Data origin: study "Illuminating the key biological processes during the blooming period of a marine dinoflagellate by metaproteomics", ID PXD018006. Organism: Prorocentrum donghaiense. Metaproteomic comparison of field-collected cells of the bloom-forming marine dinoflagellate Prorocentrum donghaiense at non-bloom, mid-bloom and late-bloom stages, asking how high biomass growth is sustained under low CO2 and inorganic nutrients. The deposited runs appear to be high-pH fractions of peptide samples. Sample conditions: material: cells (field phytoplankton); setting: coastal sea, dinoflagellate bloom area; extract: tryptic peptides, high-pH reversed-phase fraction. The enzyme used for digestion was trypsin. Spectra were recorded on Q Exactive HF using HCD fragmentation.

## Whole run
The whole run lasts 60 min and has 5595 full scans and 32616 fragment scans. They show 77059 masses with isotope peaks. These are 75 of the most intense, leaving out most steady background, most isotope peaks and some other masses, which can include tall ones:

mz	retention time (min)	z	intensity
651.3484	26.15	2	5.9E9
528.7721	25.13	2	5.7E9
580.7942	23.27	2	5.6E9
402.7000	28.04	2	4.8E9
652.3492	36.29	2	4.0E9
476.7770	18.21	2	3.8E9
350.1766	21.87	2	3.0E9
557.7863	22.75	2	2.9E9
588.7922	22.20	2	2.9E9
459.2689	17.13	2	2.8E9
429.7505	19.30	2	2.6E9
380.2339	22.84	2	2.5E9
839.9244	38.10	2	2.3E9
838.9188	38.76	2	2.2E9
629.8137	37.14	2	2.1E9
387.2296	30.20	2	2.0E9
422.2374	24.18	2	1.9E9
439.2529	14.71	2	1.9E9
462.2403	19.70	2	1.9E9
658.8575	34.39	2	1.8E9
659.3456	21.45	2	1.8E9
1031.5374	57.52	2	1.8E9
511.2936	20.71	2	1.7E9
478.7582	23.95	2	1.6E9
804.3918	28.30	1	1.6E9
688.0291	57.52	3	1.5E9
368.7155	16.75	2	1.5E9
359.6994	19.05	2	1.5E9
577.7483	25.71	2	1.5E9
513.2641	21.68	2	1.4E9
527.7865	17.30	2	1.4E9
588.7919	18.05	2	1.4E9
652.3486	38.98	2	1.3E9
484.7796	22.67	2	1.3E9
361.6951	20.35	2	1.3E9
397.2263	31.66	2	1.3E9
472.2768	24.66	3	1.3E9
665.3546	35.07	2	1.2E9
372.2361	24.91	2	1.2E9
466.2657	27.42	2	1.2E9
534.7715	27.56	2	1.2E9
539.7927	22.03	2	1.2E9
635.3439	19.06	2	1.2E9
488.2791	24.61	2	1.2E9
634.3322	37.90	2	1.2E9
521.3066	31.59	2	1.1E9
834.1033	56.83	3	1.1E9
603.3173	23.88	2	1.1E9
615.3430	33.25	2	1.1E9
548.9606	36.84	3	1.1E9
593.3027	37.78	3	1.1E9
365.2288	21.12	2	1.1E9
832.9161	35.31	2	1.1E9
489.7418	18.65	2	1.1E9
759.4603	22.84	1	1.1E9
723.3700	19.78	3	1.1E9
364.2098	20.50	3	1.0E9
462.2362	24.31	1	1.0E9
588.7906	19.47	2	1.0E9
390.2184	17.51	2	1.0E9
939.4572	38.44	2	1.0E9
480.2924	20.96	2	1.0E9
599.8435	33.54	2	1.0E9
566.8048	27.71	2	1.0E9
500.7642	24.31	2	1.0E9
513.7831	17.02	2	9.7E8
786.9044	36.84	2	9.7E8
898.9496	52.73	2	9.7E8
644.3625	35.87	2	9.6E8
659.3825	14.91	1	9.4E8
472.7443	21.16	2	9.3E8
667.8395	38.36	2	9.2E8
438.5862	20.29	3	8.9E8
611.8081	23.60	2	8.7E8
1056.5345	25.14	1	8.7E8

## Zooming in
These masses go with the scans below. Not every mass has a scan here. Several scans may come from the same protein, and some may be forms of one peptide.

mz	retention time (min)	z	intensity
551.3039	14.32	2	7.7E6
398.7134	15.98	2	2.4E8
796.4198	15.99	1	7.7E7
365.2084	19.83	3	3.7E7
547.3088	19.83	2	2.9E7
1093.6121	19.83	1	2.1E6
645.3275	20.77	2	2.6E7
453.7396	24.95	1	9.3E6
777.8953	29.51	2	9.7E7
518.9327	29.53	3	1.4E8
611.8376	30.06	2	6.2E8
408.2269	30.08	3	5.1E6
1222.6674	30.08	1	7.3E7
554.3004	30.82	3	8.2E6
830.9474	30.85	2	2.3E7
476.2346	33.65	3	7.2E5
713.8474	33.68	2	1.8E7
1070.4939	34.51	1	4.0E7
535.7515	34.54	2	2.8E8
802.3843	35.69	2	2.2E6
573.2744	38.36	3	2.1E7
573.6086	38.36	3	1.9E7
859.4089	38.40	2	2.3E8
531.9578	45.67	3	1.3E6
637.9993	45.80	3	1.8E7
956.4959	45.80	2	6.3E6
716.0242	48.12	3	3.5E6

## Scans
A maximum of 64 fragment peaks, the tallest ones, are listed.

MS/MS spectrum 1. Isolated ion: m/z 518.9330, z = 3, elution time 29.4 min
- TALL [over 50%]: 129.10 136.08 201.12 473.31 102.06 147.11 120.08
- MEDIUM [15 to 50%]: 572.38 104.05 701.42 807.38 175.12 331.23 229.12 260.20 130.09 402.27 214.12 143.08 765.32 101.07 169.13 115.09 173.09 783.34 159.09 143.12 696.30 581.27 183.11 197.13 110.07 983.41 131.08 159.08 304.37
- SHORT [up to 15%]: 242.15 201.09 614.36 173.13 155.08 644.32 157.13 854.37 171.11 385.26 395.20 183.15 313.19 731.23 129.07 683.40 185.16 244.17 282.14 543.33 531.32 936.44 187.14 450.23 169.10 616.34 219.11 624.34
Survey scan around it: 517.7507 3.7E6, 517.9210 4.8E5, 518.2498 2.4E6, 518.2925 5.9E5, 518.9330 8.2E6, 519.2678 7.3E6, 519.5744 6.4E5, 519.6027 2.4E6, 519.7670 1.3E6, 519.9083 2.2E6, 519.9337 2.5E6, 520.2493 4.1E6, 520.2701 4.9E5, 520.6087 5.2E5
Fragment matches: 147.11 y1 +K, 260.20 y2 +L, 331.23 y3 +A, 402.27 y4 +A, 473.31 y5 +A, 572.38 y6 +V, 701.42 y7 +Q(deam), 450.23 b4, 581.27 b5 +M, 696.30 b6 +D, 783.34 b7 +S, 854.37 b8 +A, 983.41 b9 +Q(deam), 129.10 y1-H2O, 130.09 y1-NH3, 765.32 b7-H2O, 214.12 internal-AAA, 242.15 internal-VAA, 313.19 internal-VAAA, 104.05 immonium M, 136.08 immonium Y
First choice: KYASMDSAQ(deam)VAAALK
Reliability: 90%
Close rivals: -
Protein: methionine adenosyltransferase (PCOR1329_LOCUS9943, A0ABN9QCR5, Prorocentrum cordatum)

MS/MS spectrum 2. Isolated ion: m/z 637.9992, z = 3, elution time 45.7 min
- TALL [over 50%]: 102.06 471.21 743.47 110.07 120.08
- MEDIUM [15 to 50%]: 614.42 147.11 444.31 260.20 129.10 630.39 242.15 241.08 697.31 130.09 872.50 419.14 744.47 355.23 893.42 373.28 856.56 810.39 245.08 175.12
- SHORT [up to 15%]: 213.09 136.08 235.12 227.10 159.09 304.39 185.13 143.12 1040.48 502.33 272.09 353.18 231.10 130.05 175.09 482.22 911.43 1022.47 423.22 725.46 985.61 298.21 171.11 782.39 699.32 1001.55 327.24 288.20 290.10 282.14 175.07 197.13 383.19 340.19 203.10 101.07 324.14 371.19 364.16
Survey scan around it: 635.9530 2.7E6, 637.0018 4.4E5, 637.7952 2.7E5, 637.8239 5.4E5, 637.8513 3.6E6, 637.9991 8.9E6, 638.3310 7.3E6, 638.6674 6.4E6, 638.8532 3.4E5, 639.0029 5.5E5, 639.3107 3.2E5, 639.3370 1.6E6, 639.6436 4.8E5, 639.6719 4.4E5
Fragment matches: 147.11 y1 +K, 260.20 y2 +I, 373.28 y3 +L, 444.31 y4 +A, 614.42 y6 +GI, 743.47 y7 +E, 872.50 y8 +E, 1001.55 y9 +E, 471.21 b3 +FWH, 697.31 b5 +PE, 810.39 b6 +L, 911.43 b7 +T, 1040.48 b8 +E, 129.10 y1-H2O, 130.09 y1-NH3, 725.46 y7-H2O, 227.10 b3-H2O 2+, 893.42 b7-H2O, 1022.47 b8-H2O, 782.39 a6, 143.12 internal-GI-CO, 171.11 internal-GI, 185.13 internal-IA, 203.10 internal-TE-CO, 213.09 internal-TE-H2O, 231.10 internal-TE, 235.12 internal-HP, 242.15 internal-GIA, 298.21 internal-IAL, 324.14 internal-WH, 355.23 internal-GIAL, 364.16 internal-HPE, 371.19 internal-EGIA, 699.32 internal-PELTEE, 102.06 immonium E, 110.07 immonium H, 120.08 immonium F, 159.09 immonium W
First choice: FWHPELTEEEGIALIK
Reliability: 99%
Close rivals: -
Protein: Proteasome subunit beta (PCOR1329_LOCUS5335, A0ABN9PRK6, Prorocentrum cordatum)

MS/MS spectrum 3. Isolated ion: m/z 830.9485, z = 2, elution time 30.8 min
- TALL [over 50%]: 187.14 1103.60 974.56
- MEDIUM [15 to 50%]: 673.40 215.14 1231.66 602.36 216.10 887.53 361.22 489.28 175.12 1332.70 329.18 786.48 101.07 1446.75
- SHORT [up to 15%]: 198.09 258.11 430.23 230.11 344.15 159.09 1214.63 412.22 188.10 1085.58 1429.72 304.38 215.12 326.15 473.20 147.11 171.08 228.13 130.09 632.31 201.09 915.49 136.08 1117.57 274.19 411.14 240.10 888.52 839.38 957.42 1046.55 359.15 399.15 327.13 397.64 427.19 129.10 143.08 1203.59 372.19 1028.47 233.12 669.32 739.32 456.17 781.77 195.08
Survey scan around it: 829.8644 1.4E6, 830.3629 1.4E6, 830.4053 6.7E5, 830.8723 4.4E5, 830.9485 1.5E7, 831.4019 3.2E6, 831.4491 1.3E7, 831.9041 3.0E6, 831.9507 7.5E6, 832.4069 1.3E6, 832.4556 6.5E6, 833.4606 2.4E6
Fragment matches: 175.12 y1 +R, 274.19 y2 +V, 361.22 y3 +S, 489.28 y4 +Q, 602.36 y5 +L, 673.40 y6 +A, 786.48 y7 +I, 887.53 y8 +T, 974.56 y9 +S, 1103.60 y10 +E, 1231.66 y11 +Q, 1332.70 y12 +T, 1446.75 y13 +N, 215.14 b2 +TI, 329.18 b3 +N, 430.23 b4 +T, 1214.63 y11-NH3, 1429.72 y13-NH3, 412.22 b4-H2O, 669.32 b6-H2O, 187.14 a2, 188.10 internal-NT-CO, 198.09 internal-NT-H2O, 216.10 internal-NT, 228.13 internal-IN, 230.11 internal-TQ, 240.10 internal-QE-H2O, 258.11 internal-QE, 326.15 internal-NTQ-H2O, 344.15 internal-NTQ, 473.20 internal-NTQE, 101.07 immonium Q
First choice: TINTQESTIALQSVR
Reliability: 99%
Close rivals: -
Protein: Lsm14-like N-terminal domain-containing protein (PCOR1329_LOCUS79803, A0ABN9XU38, Prorocentrum cordatum)

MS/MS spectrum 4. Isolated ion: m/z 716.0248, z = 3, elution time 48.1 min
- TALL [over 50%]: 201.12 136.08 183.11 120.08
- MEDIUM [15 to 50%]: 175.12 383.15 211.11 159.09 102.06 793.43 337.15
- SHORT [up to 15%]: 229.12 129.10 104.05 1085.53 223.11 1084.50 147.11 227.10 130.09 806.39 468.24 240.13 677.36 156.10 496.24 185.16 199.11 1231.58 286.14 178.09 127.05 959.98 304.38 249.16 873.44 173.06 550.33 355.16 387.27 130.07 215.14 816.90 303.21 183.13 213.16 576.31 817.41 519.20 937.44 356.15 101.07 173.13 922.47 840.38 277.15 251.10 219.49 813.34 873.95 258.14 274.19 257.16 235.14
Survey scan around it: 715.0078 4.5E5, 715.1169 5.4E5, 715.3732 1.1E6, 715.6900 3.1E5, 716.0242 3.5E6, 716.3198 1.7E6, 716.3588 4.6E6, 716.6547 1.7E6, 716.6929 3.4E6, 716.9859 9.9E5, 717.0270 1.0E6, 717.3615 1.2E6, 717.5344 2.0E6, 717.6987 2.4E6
Fragment matches: 175.12 y1 +R, 274.19 y2 +V, 387.27 y3 +L, 550.33 y4 +Y, 793.43 y6 +GW, 922.47 y7 +E, 1085.53 y8 +Y, 816.90 y12 2+, 229.12 b2 +EV, 286.14 b3 +G, 257.16 y2-NH3, 211.11 b2-H2O, 383.15 b4-H2O, 496.24 b5-H2O, 102.06 a1, 201.12 a2, 258.14 a3, 173.06 internal-GD, 185.16 internal-LV-CO, 213.16 internal-LV, 249.16 internal-IY-CO, 277.15 internal-IY, 136.08 immonium Y, 159.09 immonium W
First choice: EVGDIYLDRYEGWYLVR
Reliability: 99%
Close rivals: -
Protein: methionine--tRNA ligase (PCOR1329_LOCUS40355, A0ABN9TLV6, Prorocentrum cordatum)

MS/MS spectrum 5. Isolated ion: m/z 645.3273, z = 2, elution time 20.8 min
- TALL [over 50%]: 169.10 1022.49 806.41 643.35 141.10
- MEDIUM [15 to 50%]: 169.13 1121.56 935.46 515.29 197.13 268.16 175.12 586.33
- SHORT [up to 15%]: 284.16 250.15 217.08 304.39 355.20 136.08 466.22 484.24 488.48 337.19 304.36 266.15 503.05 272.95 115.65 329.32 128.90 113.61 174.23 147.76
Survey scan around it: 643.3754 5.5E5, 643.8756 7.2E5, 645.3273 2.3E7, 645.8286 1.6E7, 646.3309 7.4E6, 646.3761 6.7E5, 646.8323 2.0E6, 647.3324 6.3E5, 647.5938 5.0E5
Fragment matches: 175.12 y1 +R, 515.29 y5, 586.33 y6 +A, 643.35 y7 +G, 806.41 y8 +Y, 935.46 y9 +E, 1022.49 y10 +S, 1121.56 y11 +V, 169.10 b2 +AP, 268.16 b3 +V, 355.20 b4 +S, 484.24 b5 +E, 250.15 b3-H2O, 337.19 b4-H2O, 466.22 b5-H2O, 141.10 a2, 169.13 internal-PV-CO, 197.13 internal-PV, 217.08 internal-SE, 266.15 internal-PVS-H2O, 284.16 internal-PVS, 136.08 immonium Y
First choice: APVSEYGAPSGVR
Reliability: 99%
Close rivals: -
Protein: ATP synthase subunit a, chloroplastic (PCOR1329_LOCUS80645, A0ABN9XX93, Prorocentrum cordatum)

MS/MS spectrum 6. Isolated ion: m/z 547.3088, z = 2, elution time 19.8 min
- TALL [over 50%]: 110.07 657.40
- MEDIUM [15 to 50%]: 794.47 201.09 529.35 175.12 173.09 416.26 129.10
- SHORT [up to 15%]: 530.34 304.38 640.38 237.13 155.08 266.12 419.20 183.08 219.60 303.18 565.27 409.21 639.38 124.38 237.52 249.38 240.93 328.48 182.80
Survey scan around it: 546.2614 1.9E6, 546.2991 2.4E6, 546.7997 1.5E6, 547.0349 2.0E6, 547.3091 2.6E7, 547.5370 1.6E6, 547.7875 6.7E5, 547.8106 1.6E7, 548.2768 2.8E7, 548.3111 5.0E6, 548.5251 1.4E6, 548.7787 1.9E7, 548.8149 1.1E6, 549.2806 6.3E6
Fragment matches: 175.12 y1 +R, 303.18 y2 +Q, 416.26 y3 +L, 529.35 y4 +L, 657.40 y5 +Q, 794.47 y6 +H, 201.09 b2 +EA, 565.27 b5 +VHQ, 640.38 y5-NH3, 183.08 b2-H2O, 419.20 b4-H2O, 173.09 a2, 237.13 internal-VH, 266.12 internal-HQ, 110.07 immonium H
First choice: EAVHQLLQR
Reliability: 99%
Close rivals: -
Protein: NAD(P)-binding domain-containing protein (PCOR1329_LOCUS77950, A0ABN9XQW8, Prorocentrum cordatum)

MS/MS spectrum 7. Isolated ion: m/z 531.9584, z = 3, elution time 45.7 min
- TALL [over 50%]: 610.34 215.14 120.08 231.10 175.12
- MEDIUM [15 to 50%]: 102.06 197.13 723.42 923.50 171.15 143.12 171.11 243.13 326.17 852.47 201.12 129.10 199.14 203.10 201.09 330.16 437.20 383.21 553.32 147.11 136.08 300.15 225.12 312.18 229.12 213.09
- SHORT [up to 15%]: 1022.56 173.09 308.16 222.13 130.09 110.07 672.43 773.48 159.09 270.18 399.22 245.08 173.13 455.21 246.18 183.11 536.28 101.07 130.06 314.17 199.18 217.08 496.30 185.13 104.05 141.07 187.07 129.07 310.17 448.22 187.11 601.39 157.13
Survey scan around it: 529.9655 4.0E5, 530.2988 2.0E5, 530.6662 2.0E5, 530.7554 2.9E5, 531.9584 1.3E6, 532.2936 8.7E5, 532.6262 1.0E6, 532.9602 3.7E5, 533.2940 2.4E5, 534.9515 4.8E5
Fragment matches: 175.12 y1 +R, 312.18 y2 +H, 383.21 y3 +A, 496.30 y4 +L, 553.32 y5 +G, 610.34 y6 +G, 723.42 y7 +L, 852.47 y8 +E, 923.50 y9 +A, 1022.56 y10 +V, 243.13 b2 +EL, 225.12 b2-H2O, 326.17 b3-H2O, 455.21 b4-H2O, 102.06 a1, 215.14 a2, 143.12 internal-VA-CO, 157.13 internal-LA-CO, 171.11 internal-VA, 171.15 internal-VV-CO, 173.09 internal-AE-CO, 185.13 internal-LA, 199.14 internal-VV, 201.09 internal-AE, 201.12 internal-EV-CO, 203.10 internal-TE-CO, 213.09 internal-TE-H2O, 229.12 internal-EV, 231.10 internal-TE, 270.18 internal-VVA, 300.15 internal-VAE, 314.17 internal-AEL, 330.16 internal-TEV, 399.22 internal-EVVA, 110.07 immonium H
First choice: ELTEVVAELGGLAHR
Reliability: 99%
Close rivals: -
Protein: Uncharacterized protein (PCOR1329_LOCUS21379, A0ABN9RR41, Prorocentrum cordatum)

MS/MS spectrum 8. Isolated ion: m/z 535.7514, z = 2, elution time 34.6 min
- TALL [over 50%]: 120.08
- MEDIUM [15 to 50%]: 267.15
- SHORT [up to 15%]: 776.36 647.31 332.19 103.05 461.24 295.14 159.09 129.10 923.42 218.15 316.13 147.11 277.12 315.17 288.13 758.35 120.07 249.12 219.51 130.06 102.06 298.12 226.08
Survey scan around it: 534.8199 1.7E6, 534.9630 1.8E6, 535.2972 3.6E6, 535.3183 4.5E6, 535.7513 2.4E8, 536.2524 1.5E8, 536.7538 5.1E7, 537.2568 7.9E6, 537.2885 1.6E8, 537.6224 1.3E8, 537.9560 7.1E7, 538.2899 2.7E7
Fragment matches: 147.11 y1 +K, 218.15 y2 +A, 332.19 y3 +N, 461.24 y4 +E, 647.31 y5 +W, 776.36 y6 +E, 923.42 y7 +F, 295.14 b2 +FF, 129.10 y1-H2O, 315.17 y3-NH3, 758.35 y6-H2O, 267.15 a2, 249.12 internal-FE-CO, 277.12 internal-FE, 288.13 internal-EW-CO, 298.12 internal-EW-H2O, 316.13 internal-EW, 102.06 immonium E, 120.08 immonium F, 159.09 immonium W
First choice: FFEWENAK
Reliability: 99%
Close rivals: -
Protein: methionine adenosyltransferase (PCOR1329_LOCUS9943, A0ABN9QCR5, Prorocentrum cordatum)

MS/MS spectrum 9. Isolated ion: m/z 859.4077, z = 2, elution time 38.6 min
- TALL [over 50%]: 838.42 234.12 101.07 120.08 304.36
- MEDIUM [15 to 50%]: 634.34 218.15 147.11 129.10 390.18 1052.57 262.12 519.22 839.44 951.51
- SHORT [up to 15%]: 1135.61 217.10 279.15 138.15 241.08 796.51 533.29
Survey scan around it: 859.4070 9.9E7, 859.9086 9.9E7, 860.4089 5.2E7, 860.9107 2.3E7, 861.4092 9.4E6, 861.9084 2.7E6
Fragment matches: 147.11 y1 +K, 218.15 y2 +A, 533.29 y5 +SDI, 634.34 y6 +T, 838.42 y8 +GF, 951.51 y9 +L, 1052.57 y10 +T, 262.12 b2 +NF, 390.18 b3 +Q, 519.22 b4 +E, 129.10 y1-H2O, 234.12 a2, 101.07 immonium Q, 120.08 immonium F
First choice: NFQEM(ox)TLGFTSDIAK
Reliability: 99%
Close rivals: -
Protein: ATP synthase subunit a, chloroplastic (PCOR1329_LOCUS80645, A0ABN9XX93, Prorocentrum cordatum)

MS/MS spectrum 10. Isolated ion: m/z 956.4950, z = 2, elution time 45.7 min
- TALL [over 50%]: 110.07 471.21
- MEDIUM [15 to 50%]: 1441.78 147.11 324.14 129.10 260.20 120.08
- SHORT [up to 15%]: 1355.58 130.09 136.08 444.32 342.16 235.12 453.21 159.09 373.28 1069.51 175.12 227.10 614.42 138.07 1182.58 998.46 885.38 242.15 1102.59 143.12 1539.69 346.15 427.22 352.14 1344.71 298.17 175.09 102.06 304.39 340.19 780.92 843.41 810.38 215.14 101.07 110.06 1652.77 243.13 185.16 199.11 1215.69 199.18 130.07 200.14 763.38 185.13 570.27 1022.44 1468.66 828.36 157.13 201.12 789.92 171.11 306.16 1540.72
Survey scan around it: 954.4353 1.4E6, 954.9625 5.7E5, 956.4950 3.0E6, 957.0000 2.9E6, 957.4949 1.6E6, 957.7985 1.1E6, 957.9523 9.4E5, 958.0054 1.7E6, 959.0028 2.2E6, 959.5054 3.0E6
The same neutral mass as scan 2, in a different charge state and at about the same time. Shared peaks include that scan's b3, b6, y1, y2, y3, y4 and y6.
Fragment matches: 147.11 y1 +K, 260.20 y2 +I, 373.28 y3 +L, 444.32 y4 +A, 614.42 y6 +GI, 1102.59 y10, 1215.69 y11 +L, 1344.71 y12 +E, 1441.78 y13 +P, 789.92 y14 2+ +H, 471.21 b3 +FWH, 810.38 b6 +PEL, 1355.58 b11, 1468.66 b12 +I, 1539.69 b13 +A, 1652.77 b14 +L, 129.10 y1-H2O, 130.09 y1-NH3, 780.92 y14-H2O 2+, 453.21 b3-H2O, 306.16 a2, 143.12 internal-GI-CO, 157.13 internal-IA-CO, 171.11 internal-GI, 185.13 internal-IA, 199.11 internal-PE-CO, 215.14 internal-LT, 227.10 internal-PE, 235.12 internal-HP, 242.15 internal-GIA, 243.13 internal-EL, 324.14 internal-WH, 340.19 internal-PEL, 570.27 internal-PELTE, 102.06 immonium E, 110.07 immonium H, 120.08 immonium F, 159.09 immonium W
First choice: FWHPELTEEEGIALIK
Reliability: 99%
Close rivals: -
Protein: Proteasome subunit beta (PCOR1329_LOCUS5335, A0ABN9PRK6, Prorocentrum cordatum)

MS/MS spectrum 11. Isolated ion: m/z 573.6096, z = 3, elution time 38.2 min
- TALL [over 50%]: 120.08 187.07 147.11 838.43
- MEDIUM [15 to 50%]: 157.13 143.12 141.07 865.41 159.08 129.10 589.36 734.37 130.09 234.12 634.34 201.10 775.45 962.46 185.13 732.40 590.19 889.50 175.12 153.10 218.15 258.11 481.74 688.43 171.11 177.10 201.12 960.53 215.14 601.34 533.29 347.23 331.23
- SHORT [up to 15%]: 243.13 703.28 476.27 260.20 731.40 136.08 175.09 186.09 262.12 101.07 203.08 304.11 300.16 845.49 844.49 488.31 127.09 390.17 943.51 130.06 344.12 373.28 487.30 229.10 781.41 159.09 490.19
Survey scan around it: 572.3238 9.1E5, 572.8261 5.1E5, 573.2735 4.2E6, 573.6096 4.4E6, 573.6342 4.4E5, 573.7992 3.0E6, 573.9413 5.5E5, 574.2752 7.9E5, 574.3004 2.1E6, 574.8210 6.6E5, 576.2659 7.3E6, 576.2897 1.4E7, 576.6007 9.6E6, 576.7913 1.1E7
Fragment matches: 147.11 y1 +K, 218.15 y2 +A, 331.23 y3 +I, 533.29 y5 +SD, 634.34 y6 +T, 781.41 y7 +F, 838.43 y8 +G, 262.12 b2 +NF, 129.10 y1-H2O, 130.09 y1-NH3, 201.12 y2-NH3, 234.12 a2, 304.11 internal-TSD, 101.07 immonium Q, 120.08 immonium F
First choice: NFQEM(ox)TLGFTSDIAK isolated at M+1
Reliability: 99%
Close rivals: -
Protein: ATP synthase subunit a, chloroplastic (PCOR1329_LOCUS80645, A0ABN9XX93, Prorocentrum cordatum)

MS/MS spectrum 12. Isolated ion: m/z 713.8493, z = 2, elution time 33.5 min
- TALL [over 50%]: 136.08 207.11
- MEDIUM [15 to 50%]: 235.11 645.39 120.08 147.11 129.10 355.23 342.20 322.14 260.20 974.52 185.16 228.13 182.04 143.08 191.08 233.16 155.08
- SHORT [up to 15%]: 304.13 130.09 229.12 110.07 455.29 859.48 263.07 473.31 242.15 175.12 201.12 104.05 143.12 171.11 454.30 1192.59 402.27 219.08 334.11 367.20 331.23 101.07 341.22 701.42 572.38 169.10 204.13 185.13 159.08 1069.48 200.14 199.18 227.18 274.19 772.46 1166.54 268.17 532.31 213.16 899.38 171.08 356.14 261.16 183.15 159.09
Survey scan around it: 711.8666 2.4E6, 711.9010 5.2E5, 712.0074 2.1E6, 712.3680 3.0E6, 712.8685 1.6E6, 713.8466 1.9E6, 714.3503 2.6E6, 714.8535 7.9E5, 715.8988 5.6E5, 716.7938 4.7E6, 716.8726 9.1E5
Against scan 1, this peptide measures about 128.09 Da lighter. The peaks in common include that scan's y1, y2, y3, y4, y5, y6 and y7. Moved by the same mass: that scan's b4 to 322.14 (b3 here).
Fragment matches: 147.11 y1 +K, 260.20 y2 +L, 331.23 y3 +A, 402.27 y4 +A, 473.31 y5 +A, 572.38 y6 +V, 701.42 y7 +Q(deam), 772.46 y8 +A, 859.48 y9 +S, 974.52 y10 +D, 1192.59 y12 +SM, 235.11 b2 +YA, 322.14 b3 +S, 129.10 y1-H2O, 130.09 y1-NH3, 304.13 b3-H2O, 207.11 a2, 143.08 internal-AA, 143.12 internal-VA-CO, 159.08 internal-AS, 171.11 internal-VA, 185.13 internal-AL, 191.08 internal-SM-CO, 201.12 internal-Q(deam)V-CO, 219.08 internal-SM, 229.12 internal-Q(deam)V, 242.15 internal-VAA, 334.11 internal-SMD, 104.05 immonium M, 136.08 immonium Y
First choice: YASMDSAQ(deam)VAAALK
Reliability: 99%
Close rivals: -
Protein: methionine adenosyltransferase (PCOR1329_LOCUS9943, A0ABN9QCR5, Prorocentrum cordatum)

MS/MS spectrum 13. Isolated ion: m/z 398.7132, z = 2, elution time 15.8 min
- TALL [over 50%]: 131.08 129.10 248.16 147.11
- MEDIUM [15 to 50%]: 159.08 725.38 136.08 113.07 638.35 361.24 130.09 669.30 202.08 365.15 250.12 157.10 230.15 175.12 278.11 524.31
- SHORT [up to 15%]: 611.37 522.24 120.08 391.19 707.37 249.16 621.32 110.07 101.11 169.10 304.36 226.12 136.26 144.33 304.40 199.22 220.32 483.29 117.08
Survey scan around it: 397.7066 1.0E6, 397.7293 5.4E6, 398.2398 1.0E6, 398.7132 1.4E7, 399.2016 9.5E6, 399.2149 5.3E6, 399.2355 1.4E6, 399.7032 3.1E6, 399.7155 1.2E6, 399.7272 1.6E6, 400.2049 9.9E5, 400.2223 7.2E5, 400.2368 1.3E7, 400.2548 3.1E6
Fragment matches: 147.11 y1 +K, 248.16 y2 +T, 361.24 y3 +L, 524.31 y4 +Y, 638.35 y5 +N, 725.38 y6 +S, 159.08 b2 +AS, 129.10 y1-H2O, 130.09 y1-NH3, 230.15 y2-H2O, 621.32 y5-NH3, 707.37 y6-H2O, 131.08 a2, 202.08 internal-SN, 250.12 internal-NY-CO, 278.11 internal-NY, 365.15 internal-SNY, 391.19 internal-NYL, 101.11 immonium K, 136.08 immonium Y
First choice: ASNYLTK
Reliability: 99%
Close rivals: -
Protein: methionine adenosyltransferase (PCOR1329_LOCUS9943, A0ABN9QCR5, Prorocentrum cordatum)

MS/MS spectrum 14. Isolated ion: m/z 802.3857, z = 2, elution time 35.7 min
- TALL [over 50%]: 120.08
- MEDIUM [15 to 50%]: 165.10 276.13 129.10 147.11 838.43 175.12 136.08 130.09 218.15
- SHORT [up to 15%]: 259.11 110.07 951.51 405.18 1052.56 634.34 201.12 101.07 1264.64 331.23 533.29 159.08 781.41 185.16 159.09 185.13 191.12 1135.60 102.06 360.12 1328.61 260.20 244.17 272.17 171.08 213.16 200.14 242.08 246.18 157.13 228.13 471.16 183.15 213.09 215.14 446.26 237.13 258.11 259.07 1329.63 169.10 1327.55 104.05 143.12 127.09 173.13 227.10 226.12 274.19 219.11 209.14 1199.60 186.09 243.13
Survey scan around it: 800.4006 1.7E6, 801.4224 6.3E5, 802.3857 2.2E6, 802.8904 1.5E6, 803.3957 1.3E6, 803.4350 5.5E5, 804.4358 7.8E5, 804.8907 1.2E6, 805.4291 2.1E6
Compared with scan 9, the neutral mass is about 114.04 Da lighter. The peaks in common include scan 9's y1, y2, y5, y6, y8, y9 and y10. Moved by the same mass: that scan's b3 to 276.13 (b2 here), b4 to 405.18 (b3 here).
Fragment matches: 147.11 y1 +K, 218.15 y2 +A, 331.23 y3 +I, 446.26 y4 +D, 533.29 y5 +S, 634.34 y6 +T, 781.41 y7 +F, 838.43 y8 +G, 951.51 y9 +L, 1052.56 y10 +T, 1199.60 y11 +M(ox), 276.13 b2 +FQ, 405.18 b3 +E, 129.10 y1-H2O, 130.09 y1-NH3, 200.14 y2-H2O, 201.12 y2-NH3, 1135.60 y11-CH4SO, 1264.64 y12-CH4SO, 259.11 b2-NH3, 157.13 internal-IA-CO, 185.13 internal-IA, 215.14 internal-TL, 258.11 internal-QE, 101.07 immonium Q, 102.06 immonium E, 104.05 immonium M, 120.08 immonium F
First choice: FQEM(ox)TLGFTSDIAK
Reliability: 99%
Close rivals: -
Protein: ATP synthase subunit a, chloroplastic (PCOR1329_LOCUS80645, A0ABN9XX93, Prorocentrum cordatum)

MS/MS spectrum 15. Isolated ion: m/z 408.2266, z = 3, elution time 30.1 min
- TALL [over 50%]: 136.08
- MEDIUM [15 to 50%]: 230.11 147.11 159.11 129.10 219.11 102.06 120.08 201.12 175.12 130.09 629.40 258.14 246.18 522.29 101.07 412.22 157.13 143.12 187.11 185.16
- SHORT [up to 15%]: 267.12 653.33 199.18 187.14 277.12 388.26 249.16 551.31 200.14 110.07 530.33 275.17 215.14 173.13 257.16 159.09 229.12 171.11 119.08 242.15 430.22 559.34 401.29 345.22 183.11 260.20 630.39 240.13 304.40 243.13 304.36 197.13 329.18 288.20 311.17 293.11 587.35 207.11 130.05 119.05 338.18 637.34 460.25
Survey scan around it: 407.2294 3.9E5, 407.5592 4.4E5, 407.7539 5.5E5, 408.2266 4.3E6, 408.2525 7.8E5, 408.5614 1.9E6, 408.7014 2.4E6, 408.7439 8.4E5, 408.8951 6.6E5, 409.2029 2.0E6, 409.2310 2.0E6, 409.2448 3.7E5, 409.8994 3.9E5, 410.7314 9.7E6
Fragment matches: 147.11 y1 +K, 275.17 y2 +Q, 388.26 y3 +L, 551.31 y4 +Y, 230.11 b2 +TQ, 329.18 b3 +V, 430.22 b4 +T, 129.10 y1-H2O, 130.09 y1-NH3, 257.16 y2-H2O, 258.14 y2-NH3, 311.17 b3-H2O, 412.22 b4-H2O, 101.07 immonium Q, 102.06 immonium E, 136.08 immonium Y
First choice: TQVTIEYLQK
Reliability: 99%
Close rivals: -
Protein: methionine adenosyltransferase (PCOR1329_LOCUS9943, A0ABN9QCR5, Prorocentrum cordatum)

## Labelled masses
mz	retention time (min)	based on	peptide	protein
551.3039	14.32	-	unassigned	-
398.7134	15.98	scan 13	ASNYLTK	methionine adenosyltransferase (A0ABN9QCR5)
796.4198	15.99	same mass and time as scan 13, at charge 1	ASNYLTK	methionine adenosyltransferase (A0ABN9QCR5)
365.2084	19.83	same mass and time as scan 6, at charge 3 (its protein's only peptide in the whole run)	EAVHQLLQR	NAD(P)-binding domain-containing protein (A0ABN9XQW8) (rests on one peptide)
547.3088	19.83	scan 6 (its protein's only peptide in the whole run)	EAVHQLLQR	NAD(P)-binding domain-containing protein (A0ABN9XQW8) (rests on one peptide)
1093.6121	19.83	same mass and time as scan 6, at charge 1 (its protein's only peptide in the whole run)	EAVHQLLQR	NAD(P)-binding domain-containing protein (A0ABN9XQW8) (rests on one peptide)
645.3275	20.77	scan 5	APVSEYGAPSGVR	ATP synthase subunit a, chloroplastic (A0ABN9XX93)
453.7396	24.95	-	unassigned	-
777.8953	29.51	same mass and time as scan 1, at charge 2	KYASMDSAQ(deam)VAAALK	methionine adenosyltransferase (A0ABN9QCR5)
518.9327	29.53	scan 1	KYASMDSAQ(deam)VAAALK	methionine adenosyltransferase (A0ABN9QCR5)
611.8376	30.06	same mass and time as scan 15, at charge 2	TQVTIEYLQK	methionine adenosyltransferase (A0ABN9QCR5)
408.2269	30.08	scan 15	TQVTIEYLQK	methionine adenosyltransferase (A0ABN9QCR5)
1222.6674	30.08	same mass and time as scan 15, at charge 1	TQVTIEYLQK	methionine adenosyltransferase (A0ABN9QCR5)
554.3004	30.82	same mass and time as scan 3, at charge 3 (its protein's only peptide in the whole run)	TINTQESTIALQSVR	Lsm14-like N-terminal domain-containing protein (A0ABN9XU38) (rests on one peptide)
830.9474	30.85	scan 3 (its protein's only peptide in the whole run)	TINTQESTIALQSVR	Lsm14-like N-terminal domain-containing protein (A0ABN9XU38) (rests on one peptide)
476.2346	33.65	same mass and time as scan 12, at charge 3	YASMDSAQ(deam)VAAALK	methionine adenosyltransferase (A0ABN9QCR5)
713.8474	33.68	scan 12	YASMDSAQ(deam)VAAALK	methionine adenosyltransferase (A0ABN9QCR5)
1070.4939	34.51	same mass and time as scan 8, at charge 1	FFEWENAK	methionine adenosyltransferase (A0ABN9QCR5)
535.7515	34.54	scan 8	FFEWENAK	methionine adenosyltransferase (A0ABN9QCR5)
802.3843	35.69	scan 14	FQEM(ox)TLGFTSDIAK	ATP synthase subunit a, chloroplastic (A0ABN9XX93)
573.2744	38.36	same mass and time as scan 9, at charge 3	NFQEM(ox)TLGFTSDIAK	ATP synthase subunit a, chloroplastic (A0ABN9XX93)
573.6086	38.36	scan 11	NFQEM(ox)TLGFTSDIAK isolated at M+1	ATP synthase subunit a, chloroplastic (A0ABN9XX93)
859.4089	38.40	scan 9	NFQEM(ox)TLGFTSDIAK	ATP synthase subunit a, chloroplastic (A0ABN9XX93)
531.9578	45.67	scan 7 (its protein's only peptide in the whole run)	ELTEVVAELGGLAHR	Uncharacterized protein (A0ABN9RR41) (rests on one peptide)
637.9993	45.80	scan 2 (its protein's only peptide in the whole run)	FWHPELTEEEGIALIK	Proteasome subunit beta (A0ABN9PRK6) (rests on one peptide)
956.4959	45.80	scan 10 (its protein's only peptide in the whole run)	FWHPELTEEEGIALIK	Proteasome subunit beta (A0ABN9PRK6) (rests on one peptide)
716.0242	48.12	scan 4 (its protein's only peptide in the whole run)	EVGDIYLDRYEGWYLVR	methionine--tRNA ligase (A0ABN9TLV6) (rests on one peptide)

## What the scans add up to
- Scans 1, 8, 12, 13 and 15: 5 peptides of methionine adenosyltransferase (PCOR1329_LOCUS9943, A0ABN9QCR5, Prorocentrum cordatum). These scans cover residues 187-196, 429-436 and 440-461 of its 464 residues.
- Scans 5, 9, 11 and 14: 3 peptides of ATP synthase subunit a, chloroplastic (PCOR1329_LOCUS80645, A0ABN9XX93, Prorocentrum cordatum). These scans cover residues 102-129 of its 616 residues.